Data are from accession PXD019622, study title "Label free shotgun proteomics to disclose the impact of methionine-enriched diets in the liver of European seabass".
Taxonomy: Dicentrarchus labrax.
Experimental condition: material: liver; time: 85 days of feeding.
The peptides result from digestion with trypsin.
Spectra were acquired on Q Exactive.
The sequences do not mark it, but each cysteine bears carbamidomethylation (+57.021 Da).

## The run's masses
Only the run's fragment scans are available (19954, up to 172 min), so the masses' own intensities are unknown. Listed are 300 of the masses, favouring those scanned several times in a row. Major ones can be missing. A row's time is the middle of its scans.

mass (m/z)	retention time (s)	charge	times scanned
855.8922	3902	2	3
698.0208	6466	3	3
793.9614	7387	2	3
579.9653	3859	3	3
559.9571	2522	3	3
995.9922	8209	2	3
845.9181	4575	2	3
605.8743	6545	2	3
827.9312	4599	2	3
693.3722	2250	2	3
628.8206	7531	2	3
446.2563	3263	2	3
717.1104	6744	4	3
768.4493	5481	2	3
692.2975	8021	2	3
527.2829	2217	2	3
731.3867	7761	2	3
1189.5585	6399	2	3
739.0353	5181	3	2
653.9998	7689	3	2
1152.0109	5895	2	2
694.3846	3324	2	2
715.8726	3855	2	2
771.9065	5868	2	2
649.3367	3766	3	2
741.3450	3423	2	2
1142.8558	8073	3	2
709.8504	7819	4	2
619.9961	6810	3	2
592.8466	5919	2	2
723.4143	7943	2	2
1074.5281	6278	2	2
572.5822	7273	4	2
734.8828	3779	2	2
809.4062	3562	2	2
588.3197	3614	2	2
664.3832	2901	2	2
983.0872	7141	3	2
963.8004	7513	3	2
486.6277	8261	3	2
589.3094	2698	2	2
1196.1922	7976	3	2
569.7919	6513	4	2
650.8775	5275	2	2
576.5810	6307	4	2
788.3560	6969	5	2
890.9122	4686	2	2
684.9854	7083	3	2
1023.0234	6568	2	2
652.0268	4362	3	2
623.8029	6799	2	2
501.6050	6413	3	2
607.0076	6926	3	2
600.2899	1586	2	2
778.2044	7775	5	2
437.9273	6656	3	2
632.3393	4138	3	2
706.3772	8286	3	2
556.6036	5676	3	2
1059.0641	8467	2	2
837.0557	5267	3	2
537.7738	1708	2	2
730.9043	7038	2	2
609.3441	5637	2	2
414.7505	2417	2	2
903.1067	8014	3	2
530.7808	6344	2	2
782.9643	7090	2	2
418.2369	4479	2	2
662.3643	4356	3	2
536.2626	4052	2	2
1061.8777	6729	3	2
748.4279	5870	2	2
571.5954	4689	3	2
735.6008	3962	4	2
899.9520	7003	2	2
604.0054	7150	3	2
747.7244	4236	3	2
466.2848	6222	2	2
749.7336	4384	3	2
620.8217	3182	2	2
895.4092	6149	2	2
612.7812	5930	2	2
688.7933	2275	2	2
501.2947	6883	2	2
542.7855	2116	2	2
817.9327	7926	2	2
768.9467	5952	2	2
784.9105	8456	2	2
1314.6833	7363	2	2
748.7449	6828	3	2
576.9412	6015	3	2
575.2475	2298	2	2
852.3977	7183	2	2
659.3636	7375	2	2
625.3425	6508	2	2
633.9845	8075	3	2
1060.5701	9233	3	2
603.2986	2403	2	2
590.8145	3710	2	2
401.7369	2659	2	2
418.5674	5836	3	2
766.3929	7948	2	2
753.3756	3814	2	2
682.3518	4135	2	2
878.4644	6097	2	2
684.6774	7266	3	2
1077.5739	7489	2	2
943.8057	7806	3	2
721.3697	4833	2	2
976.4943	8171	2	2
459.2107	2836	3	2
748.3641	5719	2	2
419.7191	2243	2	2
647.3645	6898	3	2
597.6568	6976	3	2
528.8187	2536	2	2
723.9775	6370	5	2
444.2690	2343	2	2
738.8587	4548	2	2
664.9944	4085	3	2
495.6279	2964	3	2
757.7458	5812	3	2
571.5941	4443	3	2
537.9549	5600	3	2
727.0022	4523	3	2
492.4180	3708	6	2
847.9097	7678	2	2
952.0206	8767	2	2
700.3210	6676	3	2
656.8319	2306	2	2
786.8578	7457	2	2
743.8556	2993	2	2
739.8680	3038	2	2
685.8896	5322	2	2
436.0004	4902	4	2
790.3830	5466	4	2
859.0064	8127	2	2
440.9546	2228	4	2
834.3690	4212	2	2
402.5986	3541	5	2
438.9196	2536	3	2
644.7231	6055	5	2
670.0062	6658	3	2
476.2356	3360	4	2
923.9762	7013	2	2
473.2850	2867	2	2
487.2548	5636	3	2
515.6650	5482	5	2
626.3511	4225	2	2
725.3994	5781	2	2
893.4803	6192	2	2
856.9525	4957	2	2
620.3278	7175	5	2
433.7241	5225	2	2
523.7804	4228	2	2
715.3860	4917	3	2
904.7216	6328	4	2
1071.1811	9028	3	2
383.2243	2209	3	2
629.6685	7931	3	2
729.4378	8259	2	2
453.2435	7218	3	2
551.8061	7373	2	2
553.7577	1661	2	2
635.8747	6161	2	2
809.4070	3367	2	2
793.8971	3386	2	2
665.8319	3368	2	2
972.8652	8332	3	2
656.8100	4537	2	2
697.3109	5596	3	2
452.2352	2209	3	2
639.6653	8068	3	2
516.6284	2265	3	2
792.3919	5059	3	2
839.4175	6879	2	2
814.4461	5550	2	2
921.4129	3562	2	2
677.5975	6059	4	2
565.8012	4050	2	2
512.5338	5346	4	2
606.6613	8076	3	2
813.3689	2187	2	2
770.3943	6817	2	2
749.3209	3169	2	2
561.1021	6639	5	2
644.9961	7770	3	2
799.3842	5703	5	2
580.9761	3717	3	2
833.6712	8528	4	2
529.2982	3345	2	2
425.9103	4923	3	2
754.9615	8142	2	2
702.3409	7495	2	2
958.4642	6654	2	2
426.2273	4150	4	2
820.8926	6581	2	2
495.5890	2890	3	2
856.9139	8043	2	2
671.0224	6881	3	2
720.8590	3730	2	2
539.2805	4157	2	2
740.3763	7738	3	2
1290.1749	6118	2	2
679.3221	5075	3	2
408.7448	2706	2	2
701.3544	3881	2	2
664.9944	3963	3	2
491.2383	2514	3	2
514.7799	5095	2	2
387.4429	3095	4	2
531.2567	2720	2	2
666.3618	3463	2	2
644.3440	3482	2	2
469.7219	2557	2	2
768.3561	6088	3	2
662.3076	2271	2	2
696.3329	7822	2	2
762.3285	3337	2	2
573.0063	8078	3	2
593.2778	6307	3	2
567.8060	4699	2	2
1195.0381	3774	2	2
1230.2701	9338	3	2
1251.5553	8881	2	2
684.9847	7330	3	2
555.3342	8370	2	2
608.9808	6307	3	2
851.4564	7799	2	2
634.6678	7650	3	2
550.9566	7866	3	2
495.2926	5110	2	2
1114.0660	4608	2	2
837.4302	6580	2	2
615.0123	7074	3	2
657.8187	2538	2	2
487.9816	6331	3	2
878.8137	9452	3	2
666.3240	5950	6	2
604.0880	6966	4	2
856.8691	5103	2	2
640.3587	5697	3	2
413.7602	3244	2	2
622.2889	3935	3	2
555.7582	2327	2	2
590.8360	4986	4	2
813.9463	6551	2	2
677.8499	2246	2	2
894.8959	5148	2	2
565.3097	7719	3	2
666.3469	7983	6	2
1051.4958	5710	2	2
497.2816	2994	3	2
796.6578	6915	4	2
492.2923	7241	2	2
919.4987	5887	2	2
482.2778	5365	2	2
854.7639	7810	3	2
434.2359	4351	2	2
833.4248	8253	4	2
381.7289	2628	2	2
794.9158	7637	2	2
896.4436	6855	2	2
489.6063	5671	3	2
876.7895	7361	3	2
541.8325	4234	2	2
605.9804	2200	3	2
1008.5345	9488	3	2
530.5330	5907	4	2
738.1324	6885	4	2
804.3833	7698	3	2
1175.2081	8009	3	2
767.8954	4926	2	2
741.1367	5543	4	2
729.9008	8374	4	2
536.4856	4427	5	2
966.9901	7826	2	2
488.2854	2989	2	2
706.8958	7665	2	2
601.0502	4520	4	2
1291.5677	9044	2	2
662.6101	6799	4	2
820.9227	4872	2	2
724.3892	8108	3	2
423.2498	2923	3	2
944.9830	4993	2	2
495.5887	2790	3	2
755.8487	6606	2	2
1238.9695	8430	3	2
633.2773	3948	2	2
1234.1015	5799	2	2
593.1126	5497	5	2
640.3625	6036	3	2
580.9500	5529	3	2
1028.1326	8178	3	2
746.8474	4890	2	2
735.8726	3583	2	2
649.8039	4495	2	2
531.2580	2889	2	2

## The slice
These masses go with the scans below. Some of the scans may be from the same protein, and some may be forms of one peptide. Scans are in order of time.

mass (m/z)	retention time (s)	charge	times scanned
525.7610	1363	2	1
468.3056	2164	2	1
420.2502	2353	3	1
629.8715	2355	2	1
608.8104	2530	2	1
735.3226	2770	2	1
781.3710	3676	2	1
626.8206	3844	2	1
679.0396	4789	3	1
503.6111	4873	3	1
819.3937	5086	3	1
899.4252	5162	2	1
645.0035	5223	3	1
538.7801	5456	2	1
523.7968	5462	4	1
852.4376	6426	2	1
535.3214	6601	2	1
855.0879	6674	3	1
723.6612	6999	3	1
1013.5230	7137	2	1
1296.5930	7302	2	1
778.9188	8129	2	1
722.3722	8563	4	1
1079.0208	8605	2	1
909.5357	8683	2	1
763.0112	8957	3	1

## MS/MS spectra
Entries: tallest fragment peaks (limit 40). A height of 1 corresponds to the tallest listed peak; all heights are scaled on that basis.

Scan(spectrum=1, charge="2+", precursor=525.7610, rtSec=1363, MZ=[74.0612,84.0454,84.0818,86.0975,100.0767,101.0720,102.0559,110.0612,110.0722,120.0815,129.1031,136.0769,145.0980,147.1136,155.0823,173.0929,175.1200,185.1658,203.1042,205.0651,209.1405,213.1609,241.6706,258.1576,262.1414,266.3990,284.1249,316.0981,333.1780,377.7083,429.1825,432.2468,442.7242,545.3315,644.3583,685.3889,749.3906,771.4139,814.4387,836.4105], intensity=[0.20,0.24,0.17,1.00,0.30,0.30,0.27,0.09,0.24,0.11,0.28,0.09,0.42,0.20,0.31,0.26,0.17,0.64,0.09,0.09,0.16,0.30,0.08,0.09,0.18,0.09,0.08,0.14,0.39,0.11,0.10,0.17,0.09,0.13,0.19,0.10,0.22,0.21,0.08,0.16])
Peak identities: {"y1+": 147.1136, "y2+": 262.1414, "y3+": 333.1780, "y4+": 432.2468, "y5+": 545.3315, "y7+": 749.3906, "b2+": 173.0929, "y1-H2O+": 129.1031, "y7-CH4SO+": 685.3889, "y8-CH4SO+": 814.4387, "b2-H2O+": 155.0823, "b3-H2O+": 284.1249, "a2+": 145.0980, "immonium T": 74.0612, "immonium E-H2O": 84.0454, "immonium K-NH3": 84.0818, "immonium L/I": 86.0975, "immonium E": 102.0559}
Likeliest peptide: ATEGM[Oxidation]IVADK, probability 0.99
Source protein: proteasome endopeptidase complex (A0A8C4EYI3)

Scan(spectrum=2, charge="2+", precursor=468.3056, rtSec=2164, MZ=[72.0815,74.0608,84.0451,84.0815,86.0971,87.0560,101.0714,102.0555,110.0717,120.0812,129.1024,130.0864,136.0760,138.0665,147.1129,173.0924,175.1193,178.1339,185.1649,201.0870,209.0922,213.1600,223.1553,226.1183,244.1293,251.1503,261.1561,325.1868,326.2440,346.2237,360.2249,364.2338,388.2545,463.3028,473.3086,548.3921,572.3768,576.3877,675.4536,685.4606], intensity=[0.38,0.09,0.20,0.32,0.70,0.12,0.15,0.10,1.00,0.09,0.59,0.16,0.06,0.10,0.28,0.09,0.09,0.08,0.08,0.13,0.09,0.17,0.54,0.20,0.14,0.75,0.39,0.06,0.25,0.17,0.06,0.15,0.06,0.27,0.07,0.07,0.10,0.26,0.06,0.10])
Peak identities: {"y1+": 147.1129, "y2+": 261.1561, "y3+": 360.2249, "y4+": 473.3086, "y5+": 572.3768, "y6+": 685.4606, "b2+": 251.1503, "b3+": 364.2338, "b4+": 463.3028, "b5+": 576.3877, "b6+": 675.4536, "y1-H2O+": 129.1024, "y1-NH3+": 130.0864, "y2-NH3+": 244.1293, "b3-H2O+": 346.2237, "a2+": 223.1553, "a5+": 548.3921, "IV-CO internal": 185.1649, "IV internal": 213.1600, "LIV internal": 326.2440, "immonium V": 72.0815, "immonium K-NH3": 84.0815, "immonium L/I": 86.0971, "immonium N": 87.0560, "immonium H": 110.0717}
Likeliest peptide: HLIVLVNK, probability 0.99
Source protein: Tr-type G domain-containing protein (gspt1l, A0A8C4H2C1)

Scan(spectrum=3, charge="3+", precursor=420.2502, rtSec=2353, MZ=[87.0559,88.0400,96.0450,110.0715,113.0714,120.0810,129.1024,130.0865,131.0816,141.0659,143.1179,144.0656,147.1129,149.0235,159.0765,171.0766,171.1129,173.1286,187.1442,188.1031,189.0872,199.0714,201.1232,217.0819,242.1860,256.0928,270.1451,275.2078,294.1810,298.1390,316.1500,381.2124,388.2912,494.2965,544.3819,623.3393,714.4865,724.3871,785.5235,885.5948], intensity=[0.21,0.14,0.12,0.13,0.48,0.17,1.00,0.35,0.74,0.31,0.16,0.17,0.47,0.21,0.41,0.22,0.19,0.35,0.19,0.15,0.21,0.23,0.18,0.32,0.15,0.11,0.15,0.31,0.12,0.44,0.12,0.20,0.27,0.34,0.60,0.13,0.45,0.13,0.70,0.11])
Peak identities: {"y1+": 147.1129, "y2+": 275.2078, "y3+": 388.2912, "y5+": 544.3819, "y7+": 714.4865, "y8+": 785.5235, "b2+": 159.0765, "y1-H2O+": 129.1024, "y1-NH3+": 130.0865, "b2-H2O+": 141.0659, "b3-H2O+": 256.0928, "a2+": 131.0816, "VA-CO internal": 143.1179, "VA internal": 171.1129, "TV-CO internal": 173.1286, "TD-CO internal": 189.0872, "TD-H2O internal": 199.0714, "TV internal": 201.1232, "TD internal": 217.0819, "IK internal": 242.1860, "DTV-H2O internal": 298.1390, "DTV internal": 316.1500, "immonium D": 88.0400}
Likeliest peptide: GTDTVAGIGVIKK, probability 0.99
Source protein: Nicotinamide phosphoribosyltransferase (nampt1, A0A8C4IQ39)

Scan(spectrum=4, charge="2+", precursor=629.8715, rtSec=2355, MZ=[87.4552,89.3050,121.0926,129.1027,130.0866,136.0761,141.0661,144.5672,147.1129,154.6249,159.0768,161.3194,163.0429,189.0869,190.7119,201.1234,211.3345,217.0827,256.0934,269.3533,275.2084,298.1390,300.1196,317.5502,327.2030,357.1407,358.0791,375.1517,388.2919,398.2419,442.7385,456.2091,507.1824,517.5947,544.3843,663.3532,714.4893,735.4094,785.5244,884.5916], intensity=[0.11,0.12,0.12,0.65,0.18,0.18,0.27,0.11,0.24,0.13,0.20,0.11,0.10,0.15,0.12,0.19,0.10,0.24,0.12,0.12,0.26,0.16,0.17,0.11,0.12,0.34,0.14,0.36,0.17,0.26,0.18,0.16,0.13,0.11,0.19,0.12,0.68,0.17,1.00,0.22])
The same neutral mass as scan 3, at another charge and at about the same time. The peaks in common include that scan's b2+, y1+, y2+, y3+, y5+, y7+ and y8+.
Peak identities: {"y1+": 147.1129, "y2+": 275.2084, "y3+": 388.2919, "y5+": 544.3843, "y7+": 714.4893, "y8+": 785.5244, "y9+": 884.5916, "b2+": 159.0768, "b4+": 375.1517, "y1-H2O+": 129.1027, "y1-NH3+": 130.0866, "b2-H2O+": 141.0661, "b3-H2O+": 256.0934, "b4-H2O+": 357.1407, "b5-H2O+": 456.2091, "TD-CO internal": 189.0869, "TV internal": 201.1234, "TD internal": 217.0827, "GIGV internal": 327.2030}
Likeliest peptide: GTDTVAGIGVIKK, probability 0.99
Source protein: Nicotinamide phosphoribosyltransferase (nampt1, A0A8C4IQ39)

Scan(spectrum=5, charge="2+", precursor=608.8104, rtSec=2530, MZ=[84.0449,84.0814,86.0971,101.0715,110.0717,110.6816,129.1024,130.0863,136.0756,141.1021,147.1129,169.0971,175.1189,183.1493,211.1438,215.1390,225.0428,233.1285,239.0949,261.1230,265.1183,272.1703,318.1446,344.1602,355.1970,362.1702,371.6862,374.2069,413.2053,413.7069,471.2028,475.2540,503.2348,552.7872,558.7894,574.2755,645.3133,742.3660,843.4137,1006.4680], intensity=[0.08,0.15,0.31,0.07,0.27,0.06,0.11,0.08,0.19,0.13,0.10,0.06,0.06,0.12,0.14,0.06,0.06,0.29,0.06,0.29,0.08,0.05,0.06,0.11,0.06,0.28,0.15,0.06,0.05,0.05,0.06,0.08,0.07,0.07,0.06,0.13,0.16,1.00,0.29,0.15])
Peak identities: {"y1+": 175.1189, "y2+": 272.1703, "y4+": 503.2348, "y5+": 574.2755, "y6+": 645.3133, "y7+": 742.3660, "y7++": 371.6862, "y8+": 843.4137, "y9+": 1006.4680, "b2+": 211.1438, "b3+": 374.2069, "b4+": 475.2540, "y8-H2O++": 413.2053, "a2+": 183.1493, "PA-CO internal": 141.1021, "PA internal": 169.0971, "PY-CO internal": 233.1285, "PY internal": 261.1230, "YT internal": 265.1183, "PYT-H2O internal": 344.1602, "PYT internal": 362.1702, "PAAAC internal": 471.2028, "immonium L/I": 86.0971, "immonium Y": 136.0756, "y8-H2O++ isotope": 413.7069}
Likeliest peptide: IPYTPAAACPR, probability 0.99
Source protein: UDP-glucose 6-dehydrogenase (ugdh, A0A8C4ITG8)

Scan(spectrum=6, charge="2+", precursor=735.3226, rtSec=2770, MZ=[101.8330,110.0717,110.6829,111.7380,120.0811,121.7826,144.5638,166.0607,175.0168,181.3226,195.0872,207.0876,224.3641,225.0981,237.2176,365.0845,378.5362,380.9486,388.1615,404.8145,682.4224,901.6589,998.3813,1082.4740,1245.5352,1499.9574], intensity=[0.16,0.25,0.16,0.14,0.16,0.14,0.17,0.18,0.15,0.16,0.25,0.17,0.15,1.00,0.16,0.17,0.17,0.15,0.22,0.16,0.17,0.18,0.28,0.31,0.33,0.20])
Peak identities: {"y8+": 1082.4740, "y9+": 1245.5352, "b2+": 225.0981, "b3+": 388.1615, "b2-H2O+": 207.0876, "immonium H": 110.0717}
Likeliest peptide: SHYANMWNQYR, probability 0.60
Source protein: P53 apoptosis effector related to PMP-22 (perp, A0A8P4G392), if the peptide is right

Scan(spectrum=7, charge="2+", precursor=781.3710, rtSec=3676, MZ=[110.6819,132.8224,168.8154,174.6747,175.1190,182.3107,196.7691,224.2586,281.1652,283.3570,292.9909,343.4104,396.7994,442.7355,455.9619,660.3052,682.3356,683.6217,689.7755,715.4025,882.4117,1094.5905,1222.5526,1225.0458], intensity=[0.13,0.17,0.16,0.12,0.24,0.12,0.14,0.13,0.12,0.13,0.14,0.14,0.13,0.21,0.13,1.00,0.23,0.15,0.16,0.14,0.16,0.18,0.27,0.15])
Peak identities: none
Likeliest peptide: unidentified

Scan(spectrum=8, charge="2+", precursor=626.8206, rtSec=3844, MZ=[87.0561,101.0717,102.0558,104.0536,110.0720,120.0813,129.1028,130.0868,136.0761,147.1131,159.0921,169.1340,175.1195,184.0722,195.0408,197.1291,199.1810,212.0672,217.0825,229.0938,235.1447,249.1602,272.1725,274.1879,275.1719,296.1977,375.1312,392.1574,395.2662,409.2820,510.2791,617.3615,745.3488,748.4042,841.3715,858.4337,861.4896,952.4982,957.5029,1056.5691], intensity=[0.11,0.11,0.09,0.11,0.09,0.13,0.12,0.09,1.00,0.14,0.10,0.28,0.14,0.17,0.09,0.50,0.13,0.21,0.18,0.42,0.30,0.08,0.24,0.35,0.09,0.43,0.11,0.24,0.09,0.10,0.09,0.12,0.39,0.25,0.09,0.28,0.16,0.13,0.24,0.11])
Peak identities: {"y1+": 147.1131, "y2+": 275.1719, "y5+": 617.3615, "y6+": 748.4042, "y7+": 861.4896, "b2+": 229.0938, "b3+": 392.1574, "y1-H2O+": 129.1028, "y1-NH3+": 130.0868, "b2-NH3+": 212.0672, "b3-NH3+": 375.1312, "a1+": 87.0561, "immonium Q": 101.0717, "immonium M": 104.0536, "immonium Y": 136.0761}
Likeliest peptide: NNYLMTQLQK, probability 0.99
Source protein: Complex I assembly factor ACAD9, mitochondrial (acad9, A0A8C4E509)
Probably co-isolated: VPVVLGSPDDVR, charge 2, m/z 626.85; its peaks: y1+ 175.1195, b2+ 197.1291, y2+ 274.1879, b3+ 296.1977, b4+ 395.2662, y7+ 745.3488, y8+ 858.4337, y9+ 957.5029, y10+ 1056.5691

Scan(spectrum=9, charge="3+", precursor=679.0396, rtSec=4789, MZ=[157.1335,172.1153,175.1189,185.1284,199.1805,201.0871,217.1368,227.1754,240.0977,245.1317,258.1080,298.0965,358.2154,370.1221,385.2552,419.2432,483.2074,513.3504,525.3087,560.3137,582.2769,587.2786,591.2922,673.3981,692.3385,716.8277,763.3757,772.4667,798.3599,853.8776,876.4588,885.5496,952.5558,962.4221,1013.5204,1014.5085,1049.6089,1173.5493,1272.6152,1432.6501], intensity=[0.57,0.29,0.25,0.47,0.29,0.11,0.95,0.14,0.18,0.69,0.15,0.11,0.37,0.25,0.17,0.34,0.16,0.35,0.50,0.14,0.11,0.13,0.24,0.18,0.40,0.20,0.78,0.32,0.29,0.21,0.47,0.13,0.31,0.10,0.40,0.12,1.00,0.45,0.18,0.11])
Peak identities: {"y1+": 175.1189, "y3+": 385.2552, "y4+": 513.3504, "y8+": 952.5558, "y9+": 1049.6089, "y9++": 525.3087, "b2+": 245.1317, "b3+": 358.2154, "a2+": 217.1368}
Likeliest peptide: MILIQDGSQPPNIDKPLR, probability 0.90
Source protein: K Homology domain-containing protein (A0A8P4KHU1)
Probably co-isolated: LAEQYCVCHLATGDMLR, charge 3, m/z 679.65; its peaks: b2+ 185.1284, y3+ 419.2432, y5+ 591.2922, y6+ 692.3385, y7+ 763.3757, y8+ 876.4588, y9+ 1013.5204, y10+ 1173.5493, y11+ 1272.6152, y12+ 1432.6501

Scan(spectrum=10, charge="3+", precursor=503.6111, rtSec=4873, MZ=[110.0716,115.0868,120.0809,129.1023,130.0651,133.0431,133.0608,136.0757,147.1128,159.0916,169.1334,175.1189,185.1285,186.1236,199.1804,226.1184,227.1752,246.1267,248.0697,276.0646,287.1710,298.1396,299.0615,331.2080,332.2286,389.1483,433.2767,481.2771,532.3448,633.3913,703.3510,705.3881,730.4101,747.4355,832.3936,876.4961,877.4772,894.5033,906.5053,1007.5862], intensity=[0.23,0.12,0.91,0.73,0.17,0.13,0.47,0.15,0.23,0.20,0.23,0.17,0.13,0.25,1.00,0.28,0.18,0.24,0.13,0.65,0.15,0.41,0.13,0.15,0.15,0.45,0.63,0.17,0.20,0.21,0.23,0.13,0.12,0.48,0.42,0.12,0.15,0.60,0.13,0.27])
Peak identities: {"y1+": 147.1128, "y3+": 332.2286, "y4+": 433.2767, "y5+": 532.3448, "y6+": 633.3913, "y7+": 747.4355, "y8+": 894.5033, "y9+": 1007.5862, "b2+": 227.1752, "y1-H2O+": 129.1023, "y7-NH3+": 730.4101, "y8-H2O+": 876.4961, "y8-NH3+": 877.4772, "a2+": 199.1804, "GK internal": 186.1236, "DC-CO internal": 248.0697, "DC internal": 276.0646, "TGK internal": 287.1710, "IDC internal": 389.1483, "immonium F": 120.0809, "immonium C(cam)": 133.0431}
Likeliest peptide: IIDCLFNTVTGKK, probability 0.99
Source protein: UDP-glucose 6-dehydrogenase (ugdh, A0A8C4ITG8)
Probably co-isolated: LAAPQPVEGWEGVR, charge 3, m/z 503.60; its peaks: y1+ 175.1189, b2+ 185.1285, y3+ 331.2080, b5+ 481.2771, y6+ 703.3510, y7+ 832.3936

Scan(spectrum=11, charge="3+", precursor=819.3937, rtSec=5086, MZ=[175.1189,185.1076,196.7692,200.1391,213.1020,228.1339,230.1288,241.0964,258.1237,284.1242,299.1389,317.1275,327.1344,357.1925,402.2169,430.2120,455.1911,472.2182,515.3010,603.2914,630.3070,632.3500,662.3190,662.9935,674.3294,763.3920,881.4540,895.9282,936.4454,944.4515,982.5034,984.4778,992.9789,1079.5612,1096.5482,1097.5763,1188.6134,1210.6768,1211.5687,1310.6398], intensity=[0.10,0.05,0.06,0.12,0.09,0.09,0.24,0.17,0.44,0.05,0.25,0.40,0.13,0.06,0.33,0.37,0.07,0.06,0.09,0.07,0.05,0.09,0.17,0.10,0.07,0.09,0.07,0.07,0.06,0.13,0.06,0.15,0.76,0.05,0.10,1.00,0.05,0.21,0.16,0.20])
Peak identities: {"y1+": 175.1189, "y16++": 895.9282, "y17++": 944.4515, "y18++": 992.9789, "b2+": 258.1237, "b3+": 357.1925, "b4+": 472.2182, "a2+": 230.1288, "PGE internal": 284.1242}
Likeliest peptide: WAVDPPGEYQAGGTTFSYTRPR, probability 0.90
Source protein: PLAC domain-containing protein (A0A8C4E9K7)

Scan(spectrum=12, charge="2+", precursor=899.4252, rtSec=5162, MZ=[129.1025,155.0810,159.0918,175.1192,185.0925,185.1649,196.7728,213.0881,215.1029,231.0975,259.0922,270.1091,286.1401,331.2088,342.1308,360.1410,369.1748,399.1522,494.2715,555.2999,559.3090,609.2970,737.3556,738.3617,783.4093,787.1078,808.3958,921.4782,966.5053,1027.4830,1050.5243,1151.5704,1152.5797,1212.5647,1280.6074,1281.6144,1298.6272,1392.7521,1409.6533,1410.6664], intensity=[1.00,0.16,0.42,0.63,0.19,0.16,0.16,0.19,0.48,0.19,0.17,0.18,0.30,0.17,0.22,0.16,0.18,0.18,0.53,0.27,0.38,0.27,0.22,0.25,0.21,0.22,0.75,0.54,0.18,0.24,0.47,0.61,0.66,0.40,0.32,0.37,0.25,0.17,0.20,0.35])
Peak identities: none
Likeliest peptide: no confident match

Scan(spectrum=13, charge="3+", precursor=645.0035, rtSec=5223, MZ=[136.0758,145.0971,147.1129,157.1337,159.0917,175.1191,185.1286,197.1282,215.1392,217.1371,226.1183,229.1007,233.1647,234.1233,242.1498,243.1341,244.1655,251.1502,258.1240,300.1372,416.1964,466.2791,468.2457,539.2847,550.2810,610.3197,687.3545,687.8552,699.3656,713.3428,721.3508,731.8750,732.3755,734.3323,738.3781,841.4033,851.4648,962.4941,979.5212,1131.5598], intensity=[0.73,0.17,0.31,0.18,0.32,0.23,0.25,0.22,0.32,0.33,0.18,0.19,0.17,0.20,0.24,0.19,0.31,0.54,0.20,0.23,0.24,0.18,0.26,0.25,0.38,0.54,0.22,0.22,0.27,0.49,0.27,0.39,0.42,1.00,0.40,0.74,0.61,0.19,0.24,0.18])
Peak identities: {"y1+": 147.1129, "y4+": 468.2457, "y5+": 539.2847, "y6+": 610.3197, "y7+": 738.3781, "y8+": 851.4648, "y9+": 979.5212, "b2+": 251.1502, "b5+": 550.2810, "b6+": 713.3428, "b7+": 841.4033, "y7-NH3+": 721.3508, "y9-NH3+": 962.4941, "PM internal": 229.1007, "QL internal": 242.1498, "PMA internal": 300.1372, "immonium Y": 136.0758}
Likeliest peptide: IHPMAYQLQLQAASSFK, probability 0.99
Source protein: Casein kinase II subunit beta (LOC127366578, A0A8C4F1F0)

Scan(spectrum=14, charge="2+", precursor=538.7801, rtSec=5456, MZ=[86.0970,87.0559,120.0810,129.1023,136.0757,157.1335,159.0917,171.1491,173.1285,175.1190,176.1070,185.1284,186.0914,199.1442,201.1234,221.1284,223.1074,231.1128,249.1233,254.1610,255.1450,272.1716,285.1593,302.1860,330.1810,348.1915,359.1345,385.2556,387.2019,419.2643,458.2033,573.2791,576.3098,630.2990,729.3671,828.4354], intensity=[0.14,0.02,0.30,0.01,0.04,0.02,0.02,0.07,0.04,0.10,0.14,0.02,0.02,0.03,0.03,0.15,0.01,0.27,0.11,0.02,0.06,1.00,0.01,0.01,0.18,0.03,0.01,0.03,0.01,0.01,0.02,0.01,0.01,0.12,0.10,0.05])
Peak identities: {"y1+": 175.1190, "y2+": 272.1716, "y3+": 387.2019, "y4+": 573.2791, "y5+": 630.2990, "y6+": 729.3671, "y7+": 828.4354, "b2+": 249.1233, "b3+": 348.1915, "y2-H2O+": 254.1610, "y2-NH3+": 255.1450, "b2-H2O+": 231.1128, "b3-H2O+": 330.1810, "a2+": 221.1284, "VV-CO internal": 171.1491, "TV-CO internal": 173.1285, "VV internal": 199.1442, "TV internal": 201.1234, "GWD internal": 359.1345, "VGWD internal": 458.2033, "immonium F": 120.0810, "immonium W": 159.0917}
Likeliest peptide: FTVVGWDPR, probability 0.99
Source protein: AB hydrolase-1 domain-containing protein (bphl, A0A8P4G775)

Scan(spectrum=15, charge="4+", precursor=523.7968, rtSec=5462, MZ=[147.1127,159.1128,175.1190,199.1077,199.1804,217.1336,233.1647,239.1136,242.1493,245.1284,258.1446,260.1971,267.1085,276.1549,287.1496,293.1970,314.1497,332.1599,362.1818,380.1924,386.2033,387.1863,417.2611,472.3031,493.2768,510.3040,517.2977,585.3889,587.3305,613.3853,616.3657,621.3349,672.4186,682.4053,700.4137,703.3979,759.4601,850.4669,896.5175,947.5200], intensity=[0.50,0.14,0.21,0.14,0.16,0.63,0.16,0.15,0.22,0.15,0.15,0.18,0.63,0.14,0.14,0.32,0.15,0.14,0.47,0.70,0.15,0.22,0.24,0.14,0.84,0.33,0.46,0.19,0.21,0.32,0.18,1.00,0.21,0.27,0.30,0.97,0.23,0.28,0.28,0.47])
Peak identities: {"y1+": 147.1127, "y2+": 260.1971, "y7+": 759.4601, "y8+": 896.5175, "b3+": 417.2611, "b5+": 613.3853, "b6+": 700.4137, "b6-H2O+": 682.4053, "a2+": 233.1647, "a5+": 585.3889, "a6+": 672.4186}
Likeliest peptide: LFRPVSPEGNVHTLGDLLK, probability 0.90
Source protein: Autophagy protein 5 (atg5, A0A8P4GEG3)
Probably co-isolated: HELLQPFSVLQEK, charge 3, m/z 523.29; its peaks: b2+ 267.1085, y2+ 276.1549, b3+ 380.1924, b4+ 493.2768, y4+ 517.2977, y5+ 616.3657, b5+ 621.3349, y6+ 703.3979, y7+ 850.4669, y8+ 947.5200

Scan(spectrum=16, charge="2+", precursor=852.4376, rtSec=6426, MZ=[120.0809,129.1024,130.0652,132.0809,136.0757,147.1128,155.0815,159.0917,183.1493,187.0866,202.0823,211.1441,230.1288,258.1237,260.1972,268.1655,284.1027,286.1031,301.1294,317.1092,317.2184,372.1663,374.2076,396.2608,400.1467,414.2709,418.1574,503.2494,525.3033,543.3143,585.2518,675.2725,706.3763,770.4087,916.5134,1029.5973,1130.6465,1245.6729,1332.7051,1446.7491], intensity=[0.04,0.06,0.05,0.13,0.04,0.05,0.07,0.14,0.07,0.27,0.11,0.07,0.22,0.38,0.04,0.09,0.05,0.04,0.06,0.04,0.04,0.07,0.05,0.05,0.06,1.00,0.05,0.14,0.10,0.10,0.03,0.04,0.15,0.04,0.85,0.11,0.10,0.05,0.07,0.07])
Peak identities: {"y1+": 147.1128, "y2+": 260.1972, "y3+": 317.2184, "y4+": 414.2709, "y5+": 543.3143, "y6+": 706.3763, "y8+": 916.5134, "y9+": 1029.5973, "y10+": 1130.6465, "y11+": 1245.6729, "y12+": 1332.7051, "y13+": 1446.7491, "b2+": 258.1237, "b3+": 372.1663, "b6+": 675.2725, "y1-H2O+": 129.1024, "y4-H2O+": 396.2608, "y5-H2O+": 525.3033, "a2+": 230.1288, "PG internal": 155.0815, "LP-CO internal": 183.1493, "NS internal": 202.0823, "LP internal": 211.1441, "PGL internal": 268.1655, "WN internal": 301.1294, "NSD internal": 317.1092, "PIY internal": 374.2076, "NSDT internal": 418.1574, "PIYE internal": 503.2494, "immonium Y": 136.0757, "immonium W": 159.0917}
Likeliest peptide: AWNSDTLPIYEPGLK, probability 0.99
Source protein: UDP-glucose 6-dehydrogenase (ugdh, A0A8C4ITG8)

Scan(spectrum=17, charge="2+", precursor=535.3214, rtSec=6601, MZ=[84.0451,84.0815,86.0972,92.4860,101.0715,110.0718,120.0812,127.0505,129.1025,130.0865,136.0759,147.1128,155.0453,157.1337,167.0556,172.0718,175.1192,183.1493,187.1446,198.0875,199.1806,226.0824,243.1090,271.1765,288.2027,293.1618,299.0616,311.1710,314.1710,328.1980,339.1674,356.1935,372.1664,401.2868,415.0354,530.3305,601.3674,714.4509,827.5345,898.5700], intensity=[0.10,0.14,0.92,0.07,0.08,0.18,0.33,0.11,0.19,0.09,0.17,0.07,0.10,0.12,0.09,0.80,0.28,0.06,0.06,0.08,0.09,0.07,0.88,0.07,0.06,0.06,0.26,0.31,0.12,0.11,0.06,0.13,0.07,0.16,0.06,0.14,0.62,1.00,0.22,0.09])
Peak identities: {"y1+": 175.1192, "y2+": 288.2027, "y3+": 401.2868, "y4+": 530.3305, "y5+": 601.3674, "y6+": 714.4509, "y7+": 827.5345, "y8+": 898.5700, "b2+": 172.0718, "b3+": 243.1090, "b4+": 356.1935, "y2-NH3+": 271.1765, "b2-NH3+": 155.0453, "b3-NH3+": 226.0824, "b4-NH3+": 339.1674, "a4+": 328.1980, "IAE internal": 314.1710, "immonium E-H2O": 84.0451, "immonium L/I": 86.0972}
Likeliest peptide: GNAIIAELLR, probability 0.99
Source protein: WASH complex subunit 5 (washc5, A0A8C4I8G4)

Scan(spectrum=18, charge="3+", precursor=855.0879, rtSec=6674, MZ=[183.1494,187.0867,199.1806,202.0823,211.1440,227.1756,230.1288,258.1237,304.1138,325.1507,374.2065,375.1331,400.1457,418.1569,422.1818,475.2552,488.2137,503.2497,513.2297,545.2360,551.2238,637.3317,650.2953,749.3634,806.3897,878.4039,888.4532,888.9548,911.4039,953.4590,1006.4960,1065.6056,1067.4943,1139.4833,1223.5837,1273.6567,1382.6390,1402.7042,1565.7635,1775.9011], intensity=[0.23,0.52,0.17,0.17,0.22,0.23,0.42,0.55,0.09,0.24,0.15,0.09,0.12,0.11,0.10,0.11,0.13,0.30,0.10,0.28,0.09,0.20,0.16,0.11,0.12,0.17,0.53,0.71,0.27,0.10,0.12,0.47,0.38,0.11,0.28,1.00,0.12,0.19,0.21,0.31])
Compared with scan 16, the neutral mass is about 859.38 Da heavier. Recurring here: scan 16's b2+. Shifted by that mass: scan 16's y1+ to 1006.4960 (y8+ here), y4+ to 1273.6567 (y11+ here), y5+ to 1402.7042 (y12+ here), y6+ to 1565.7635 (y13+ here), y8+ to 1775.9011 (y15+ here).
Peak identities: {"y3+": 422.1818, "y4+": 551.2238, "y5+": 650.2953, "y6+": 749.3634, "y7+": 878.4039, "y8+": 1006.4960, "y11+": 1273.6567, "y11++": 637.3317, "y12+": 1402.7042, "y13+": 1565.7635, "y15+": 1775.9011, "y15++": 888.4532, "b2+": 258.1237, "a2+": 230.1288, "LP-CO internal": 183.1494, "NS internal": 202.0823, "LP internal": 211.1440, "SDT internal": 304.1138, "PIY internal": 374.2065, "NSDT internal": 418.1569, "PIYE internal": 503.2497, "y15++ isotope": 888.9548}
Likeliest peptide: AWNSDTLPIYEPGLKEVVESCR, probability 0.99
Source protein: UDP-glucose 6-dehydrogenase (ugdh, A0A8C4ITG8)

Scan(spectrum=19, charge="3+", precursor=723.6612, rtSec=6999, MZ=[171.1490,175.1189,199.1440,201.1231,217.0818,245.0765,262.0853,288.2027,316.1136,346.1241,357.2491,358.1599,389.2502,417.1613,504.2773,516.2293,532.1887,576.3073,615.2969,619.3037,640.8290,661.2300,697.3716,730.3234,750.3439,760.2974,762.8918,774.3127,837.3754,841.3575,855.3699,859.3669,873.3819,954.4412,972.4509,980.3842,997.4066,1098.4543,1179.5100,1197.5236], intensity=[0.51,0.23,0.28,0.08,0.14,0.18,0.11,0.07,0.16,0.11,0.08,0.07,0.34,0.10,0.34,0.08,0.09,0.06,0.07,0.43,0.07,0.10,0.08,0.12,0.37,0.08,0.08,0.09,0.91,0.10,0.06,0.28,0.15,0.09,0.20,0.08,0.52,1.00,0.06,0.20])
Peak identities: {"y1+": 175.1189, "y2+": 288.2027, "y3+": 389.2502, "y4+": 504.2773, "y5+": 619.3037, "y6+": 750.3439, "y7+": 837.3754, "y8+": 997.4066, "y9+": 1098.4543, "y10+": 1197.5236, "b2+": 199.1440, "b6+": 615.2969, "b7+": 730.3234, "b8+": 859.3669, "b9+": 972.4509, "y8-NH3+": 980.3842, "y10-H2O+": 1179.5100, "b8-H2O+": 841.3575, "b9-H2O+": 954.4412, "a2+": 171.1490, "VT internal": 201.1231, "TD internal": 217.0818, "DE internal": 245.0765, "TC internal": 262.0853, "DEA internal": 316.1136, "TDE internal": 346.1241, "DEL internal": 358.1599, "TDEA internal": 417.1613}
Likeliest peptide: VVTDEADELVTCSMDDTLR, probability 0.99
Source protein: WD repeat-containing protein 1 (WDR1, E6ZG03)

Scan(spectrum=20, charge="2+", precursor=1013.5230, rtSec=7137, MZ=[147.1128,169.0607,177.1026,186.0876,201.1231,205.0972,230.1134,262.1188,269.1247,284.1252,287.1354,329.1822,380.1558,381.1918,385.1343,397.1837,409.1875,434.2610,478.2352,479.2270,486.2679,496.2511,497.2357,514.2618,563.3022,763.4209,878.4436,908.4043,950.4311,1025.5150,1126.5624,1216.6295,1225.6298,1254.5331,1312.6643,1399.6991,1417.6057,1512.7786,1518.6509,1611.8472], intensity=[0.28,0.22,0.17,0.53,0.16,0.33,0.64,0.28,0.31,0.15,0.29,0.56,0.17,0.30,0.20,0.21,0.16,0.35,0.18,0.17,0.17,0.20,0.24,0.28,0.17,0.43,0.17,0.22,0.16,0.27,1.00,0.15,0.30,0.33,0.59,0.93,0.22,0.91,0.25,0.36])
Peak identities: {"y1+": 147.1128, "y4+": 434.2610, "y5+": 563.3022, "y7+": 763.4209, "y8+": 878.4436, "y9+": 1025.5150, "y10+": 1126.5624, "y11+": 1225.6298, "y12+": 1312.6643, "y13+": 1399.6991, "y14+": 1512.7786, "y15+": 1611.8472, "b2+": 186.0876, "b3+": 287.1354, "b5+": 514.2618, "b2-NH3+": 169.0607, "b3-H2O+": 269.1247, "b4-H2O+": 397.1837, "b5-H2O+": 496.2511, "b5-NH3+": 497.2357, "a5+": 486.2679, "LS internal": 201.1231, "QT internal": 230.1134, "TQV internal": 329.1822}
Likeliest peptide: GQTQVLSSVTFDSLESSIK, probability 0.99
Source protein: Polyribonucleotide nucleotidyltransferase 1, mitochondrial (LOC127379393, A0A8P4GA33)

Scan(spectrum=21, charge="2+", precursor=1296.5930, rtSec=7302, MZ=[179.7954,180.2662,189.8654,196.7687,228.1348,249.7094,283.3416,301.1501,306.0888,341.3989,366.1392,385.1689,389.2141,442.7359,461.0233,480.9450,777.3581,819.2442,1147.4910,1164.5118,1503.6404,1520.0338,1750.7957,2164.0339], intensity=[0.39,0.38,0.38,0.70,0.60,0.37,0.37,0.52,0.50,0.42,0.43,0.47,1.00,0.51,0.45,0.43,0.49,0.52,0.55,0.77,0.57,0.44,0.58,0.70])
Peak identities: {"y4+": 389.2141, "y7+": 777.3581, "y10+": 1164.5118, "b3+": 301.1501, "y10-NH3+": 1147.4910, "y13-NH3+": 1503.6404}
Likeliest peptide: SVNLDQWTQEQVQCVQEMGNAK, probability 0.60
Source protein: Arf-GAP domain-containing protein (smap2, A0A8P4G8A5), if the peptide is right

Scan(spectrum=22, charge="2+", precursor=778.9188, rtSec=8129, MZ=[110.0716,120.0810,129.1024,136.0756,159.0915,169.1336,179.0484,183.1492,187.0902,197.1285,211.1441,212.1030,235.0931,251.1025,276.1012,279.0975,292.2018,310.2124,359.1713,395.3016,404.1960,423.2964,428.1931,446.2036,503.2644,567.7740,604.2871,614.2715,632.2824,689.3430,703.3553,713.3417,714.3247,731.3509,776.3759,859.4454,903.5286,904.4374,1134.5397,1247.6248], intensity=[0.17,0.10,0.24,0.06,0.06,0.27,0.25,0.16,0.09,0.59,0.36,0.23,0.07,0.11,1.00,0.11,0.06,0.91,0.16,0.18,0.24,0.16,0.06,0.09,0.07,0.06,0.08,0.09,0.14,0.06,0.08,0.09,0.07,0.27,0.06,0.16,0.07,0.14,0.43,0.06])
Peak identities: none
Likeliest peptide: no reliable match

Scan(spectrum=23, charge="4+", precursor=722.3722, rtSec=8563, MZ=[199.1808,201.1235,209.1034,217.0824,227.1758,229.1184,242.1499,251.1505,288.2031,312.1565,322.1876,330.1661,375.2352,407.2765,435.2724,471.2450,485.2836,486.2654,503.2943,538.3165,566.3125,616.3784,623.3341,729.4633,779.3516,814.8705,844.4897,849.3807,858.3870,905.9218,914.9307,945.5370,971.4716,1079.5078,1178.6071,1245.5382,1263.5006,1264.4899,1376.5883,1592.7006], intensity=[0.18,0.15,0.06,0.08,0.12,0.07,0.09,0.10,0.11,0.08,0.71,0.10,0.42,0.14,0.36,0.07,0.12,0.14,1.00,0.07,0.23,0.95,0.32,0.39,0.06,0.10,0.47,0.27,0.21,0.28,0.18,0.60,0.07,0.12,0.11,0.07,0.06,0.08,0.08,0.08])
Peak identities: {"y2+": 288.2031, "y3+": 375.2352, "y4+": 503.2943, "y5+": 616.3784, "y6+": 729.4633, "y7+": 844.4897, "y8+": 945.5370, "b3+": 322.1876, "b4+": 435.2724, "b5+": 566.3125, "b6+": 623.3341, "b14++": 779.3516, "b15++": 814.8705, "b16++": 858.3870, "b17++": 914.9307, "b18++": 971.4716, "b20++": 1079.5078, "y4-H2O+": 485.2836, "y4-NH3+": 486.2654, "b16-H2O++": 849.3807, "b17-H2O++": 905.9218, "a4+": 407.2765, "a5+": 538.3165, "II-CO internal": 199.1808, "SI internal": 201.1235, "AH internal": 209.1034, "TD internal": 217.0824, "II internal": 227.1758, "DL internal": 229.1184, "LQ internal": 242.1499, "HI internal": 251.1505, "ITD-H2O internal": 312.1565, "ITD internal": 330.1661}
Likeliest peptide: IAHIMGPPDQCEHAASIITDLLQSIR, probability 0.99
Source protein: K Homology domain-containing protein (A0A8P4KHU1)

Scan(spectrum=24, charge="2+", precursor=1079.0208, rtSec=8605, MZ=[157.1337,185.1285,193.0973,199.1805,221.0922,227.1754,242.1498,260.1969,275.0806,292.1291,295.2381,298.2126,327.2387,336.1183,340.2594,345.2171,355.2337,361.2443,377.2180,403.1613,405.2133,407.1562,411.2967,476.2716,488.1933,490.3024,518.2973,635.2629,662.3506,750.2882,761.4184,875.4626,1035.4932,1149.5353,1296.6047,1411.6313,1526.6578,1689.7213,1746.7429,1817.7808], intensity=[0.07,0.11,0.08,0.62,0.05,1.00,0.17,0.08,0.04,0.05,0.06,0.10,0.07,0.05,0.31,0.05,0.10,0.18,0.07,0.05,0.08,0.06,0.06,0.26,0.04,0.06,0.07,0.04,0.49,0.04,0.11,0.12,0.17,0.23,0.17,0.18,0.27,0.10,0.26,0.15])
Peak identities: {"y2+": 260.1969, "y3+": 361.2443, "y4+": 476.2716, "y5+": 662.3506, "y6+": 761.4184, "y7+": 875.4626, "y8+": 1035.4932, "y9+": 1149.5353, "y10+": 1296.6047, "y11+": 1411.6313, "y12+": 1526.6578, "y13+": 1689.7213, "y14+": 1746.7429, "y15+": 1817.7808, "b2+": 227.1754, "b3+": 340.2594, "b4+": 411.2967, "a2+": 199.1805, "LA-CO internal": 157.1337, "LA internal": 185.1285, "GY-CO internal": 193.0973, "GY internal": 221.0922, "LAG internal": 242.1498, "NC internal": 275.0806, "AGY internal": 292.1291, "LLA internal": 298.2126, "GYD internal": 336.1183, "LLAG internal": 355.2337, "WDT internal": 403.1613, "LAGY internal": 405.2133, "AGYD internal": 407.1562, "NCNV internal": 488.1933}
Likeliest peptide: LLLAGYDDFNCNVWDTLK, probability 0.99
Source protein: Guanine nucleotide binding protein (G protein), beta polypeptide 1b (gnb1b, A0A8C4D7T8)

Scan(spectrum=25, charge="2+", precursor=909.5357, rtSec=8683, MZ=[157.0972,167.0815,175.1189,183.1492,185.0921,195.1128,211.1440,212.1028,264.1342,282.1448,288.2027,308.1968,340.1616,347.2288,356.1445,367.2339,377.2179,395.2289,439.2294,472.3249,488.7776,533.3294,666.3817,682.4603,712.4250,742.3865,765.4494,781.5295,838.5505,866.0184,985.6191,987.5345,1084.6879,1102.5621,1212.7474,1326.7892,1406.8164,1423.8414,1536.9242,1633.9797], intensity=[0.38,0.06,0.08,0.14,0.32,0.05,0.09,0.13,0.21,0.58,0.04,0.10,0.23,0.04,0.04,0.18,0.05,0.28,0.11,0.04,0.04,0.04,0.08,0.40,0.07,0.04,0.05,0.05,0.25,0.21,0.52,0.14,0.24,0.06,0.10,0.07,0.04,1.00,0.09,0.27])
Peak identities: {"y1+": 175.1189, "y2+": 288.2027, "y4+": 472.3249, "y6+": 682.4603, "y7+": 781.5295, "y8+": 838.5505, "y9+": 985.6191, "y10+": 1084.6879, "y11+": 1212.7474, "y12+": 1326.7892, "y13+": 1423.8414, "y13++": 712.4250, "y14+": 1536.9242, "y15+": 1633.9797, "y16++": 866.0184, "b2+": 185.0921, "b3+": 282.1448, "b4+": 395.2289, "y13-NH3+": 1406.8164, "b2-H2O+": 167.0815, "b3-H2O+": 264.1342, "b4-H2O+": 377.2179, "a2+": 157.0972, "a4+": 367.2339, "PL-CO internal": 183.1492, "PP internal": 195.1128, "PL internal": 211.1440, "PN internal": 212.1028, "PPL internal": 308.1968, "PNQ internal": 340.1616, "PNQV internal": 439.2294}
Likeliest peptide: SPPLPNQVFGVPLALLR, probability 0.99
Source protein: Rho GTPase-activating protein 1 (arhgap1, A0A8P4KTJ4)

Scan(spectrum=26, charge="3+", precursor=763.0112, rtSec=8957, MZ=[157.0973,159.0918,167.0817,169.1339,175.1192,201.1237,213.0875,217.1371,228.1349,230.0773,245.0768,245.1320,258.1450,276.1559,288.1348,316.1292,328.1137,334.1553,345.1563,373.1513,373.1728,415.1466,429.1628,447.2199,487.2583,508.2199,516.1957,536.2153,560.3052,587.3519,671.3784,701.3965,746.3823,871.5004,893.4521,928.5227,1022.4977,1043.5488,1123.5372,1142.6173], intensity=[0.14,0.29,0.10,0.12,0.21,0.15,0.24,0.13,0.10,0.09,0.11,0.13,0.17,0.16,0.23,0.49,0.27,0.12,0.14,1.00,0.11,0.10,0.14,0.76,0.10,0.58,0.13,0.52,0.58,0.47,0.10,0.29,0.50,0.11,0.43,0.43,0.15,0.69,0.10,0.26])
Peak identities: {"y2+": 276.1559, "y4+": 447.2199, "y5+": 560.3052, "y6+": 746.3823, "y7+": 893.4521, "y8+": 1022.4977, "y9+": 1123.5372, "b3+": 316.1292, "b4+": 373.1513, "b5+": 536.2153, "y2-H2O+": 258.1450, "y3-NH3+": 373.1728, "a3+": 288.1348, "a4+": 345.1563, "a5+": 508.2199, "LS internal": 201.1237, "PD internal": 213.0875, "PDD internal": 328.1137, "FW internal": 334.1553, "SPDD internal": 415.1466, "PDDT internal": 429.1628, "immonium W": 159.0918}
Likeliest peptide: [Gln->pyro-Glu]-QGFGYLSPDDTTEFWLGNEK, probability 0.99
Source protein: Fibrinogen gamma chain (A0A8C4IIX8)

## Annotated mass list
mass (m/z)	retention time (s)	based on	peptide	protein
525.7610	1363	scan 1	ATEGM[Oxidation]IVADK	proteasome endopeptidase complex (A0A8C4EYI3)
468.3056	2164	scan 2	HLIVLVNK	gspt1l
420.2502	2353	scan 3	GTDTVAGIGVIKK	nampt1
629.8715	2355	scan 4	GTDTVAGIGVIKK	nampt1
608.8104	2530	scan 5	IPYTPAAACPR	ugdh
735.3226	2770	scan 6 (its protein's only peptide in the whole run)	SHYANMWNQYR (uncertain)	perp, if the peptide is right (rests on one peptide)
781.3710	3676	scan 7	not assigned	-
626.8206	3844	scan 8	NNYLMTQLQK	acad9
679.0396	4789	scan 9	MILIQDGSQPPNIDKPLR	K Homology domain-containing protein (A0A8P4KHU1)
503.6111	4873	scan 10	IIDCLFNTVTGKK	ugdh
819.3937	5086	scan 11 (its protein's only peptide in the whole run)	WAVDPPGEYQAGGTTFSYTRPR	PLAC domain-containing protein (A0A8C4E9K7) (rests on one peptide)
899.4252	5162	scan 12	not assigned	-
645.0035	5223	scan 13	IHPMAYQLQLQAASSFK	Casein kinase II subunit beta (A0A8C4F1F0)
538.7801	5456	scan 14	FTVVGWDPR	bphl
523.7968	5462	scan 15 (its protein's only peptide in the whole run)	LFRPVSPEGNVHTLGDLLK	atg5 (rests on one peptide)
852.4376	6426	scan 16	AWNSDTLPIYEPGLK	ugdh
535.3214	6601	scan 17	GNAIIAELLR	washc5
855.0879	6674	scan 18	AWNSDTLPIYEPGLKEVVESCR	ugdh
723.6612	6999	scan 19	VVTDEADELVTCSMDDTLR	WDR1
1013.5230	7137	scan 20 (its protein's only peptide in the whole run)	GQTQVLSSVTFDSLESSIK	Polyribonucleotide nucleotidyltransferase 1, mitochondrial (A0A8P4GA33) (rests on one peptide)
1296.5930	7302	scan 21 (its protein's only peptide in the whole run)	SVNLDQWTQEQVQCVQEMGNAK (uncertain)	smap2, if the peptide is right (rests on one peptide)
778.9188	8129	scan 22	not assigned	-
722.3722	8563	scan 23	IAHIMGPPDQCEHAASIITDLLQSIR	K Homology domain-containing protein (A0A8P4KHU1)
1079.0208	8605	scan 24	LLLAGYDDFNCNVWDTLK	gnb1b
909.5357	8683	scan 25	SPPLPNQVFGVPLALLR	arhgap1
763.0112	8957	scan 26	[Gln->pyro-Glu]-QGFGYLSPDDTTEFWLGNEK	Fibrinogen gamma chain (A0A8C4IIX8)

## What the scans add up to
- Scans 5, 10, 16 and 18: 4 peptides of UDP-glucose 6-dehydrogenase (ugdh, A0A8C4ITG8). These scans cover residues 44-65, 318-330 and 473-483 of its 496 residues.
- Scans 9 and 23: 2 peptides of K Homology domain-containing protein (A0A8P4KHU1). These scans cover residues 214-231 and 329-354 of its 668 residues.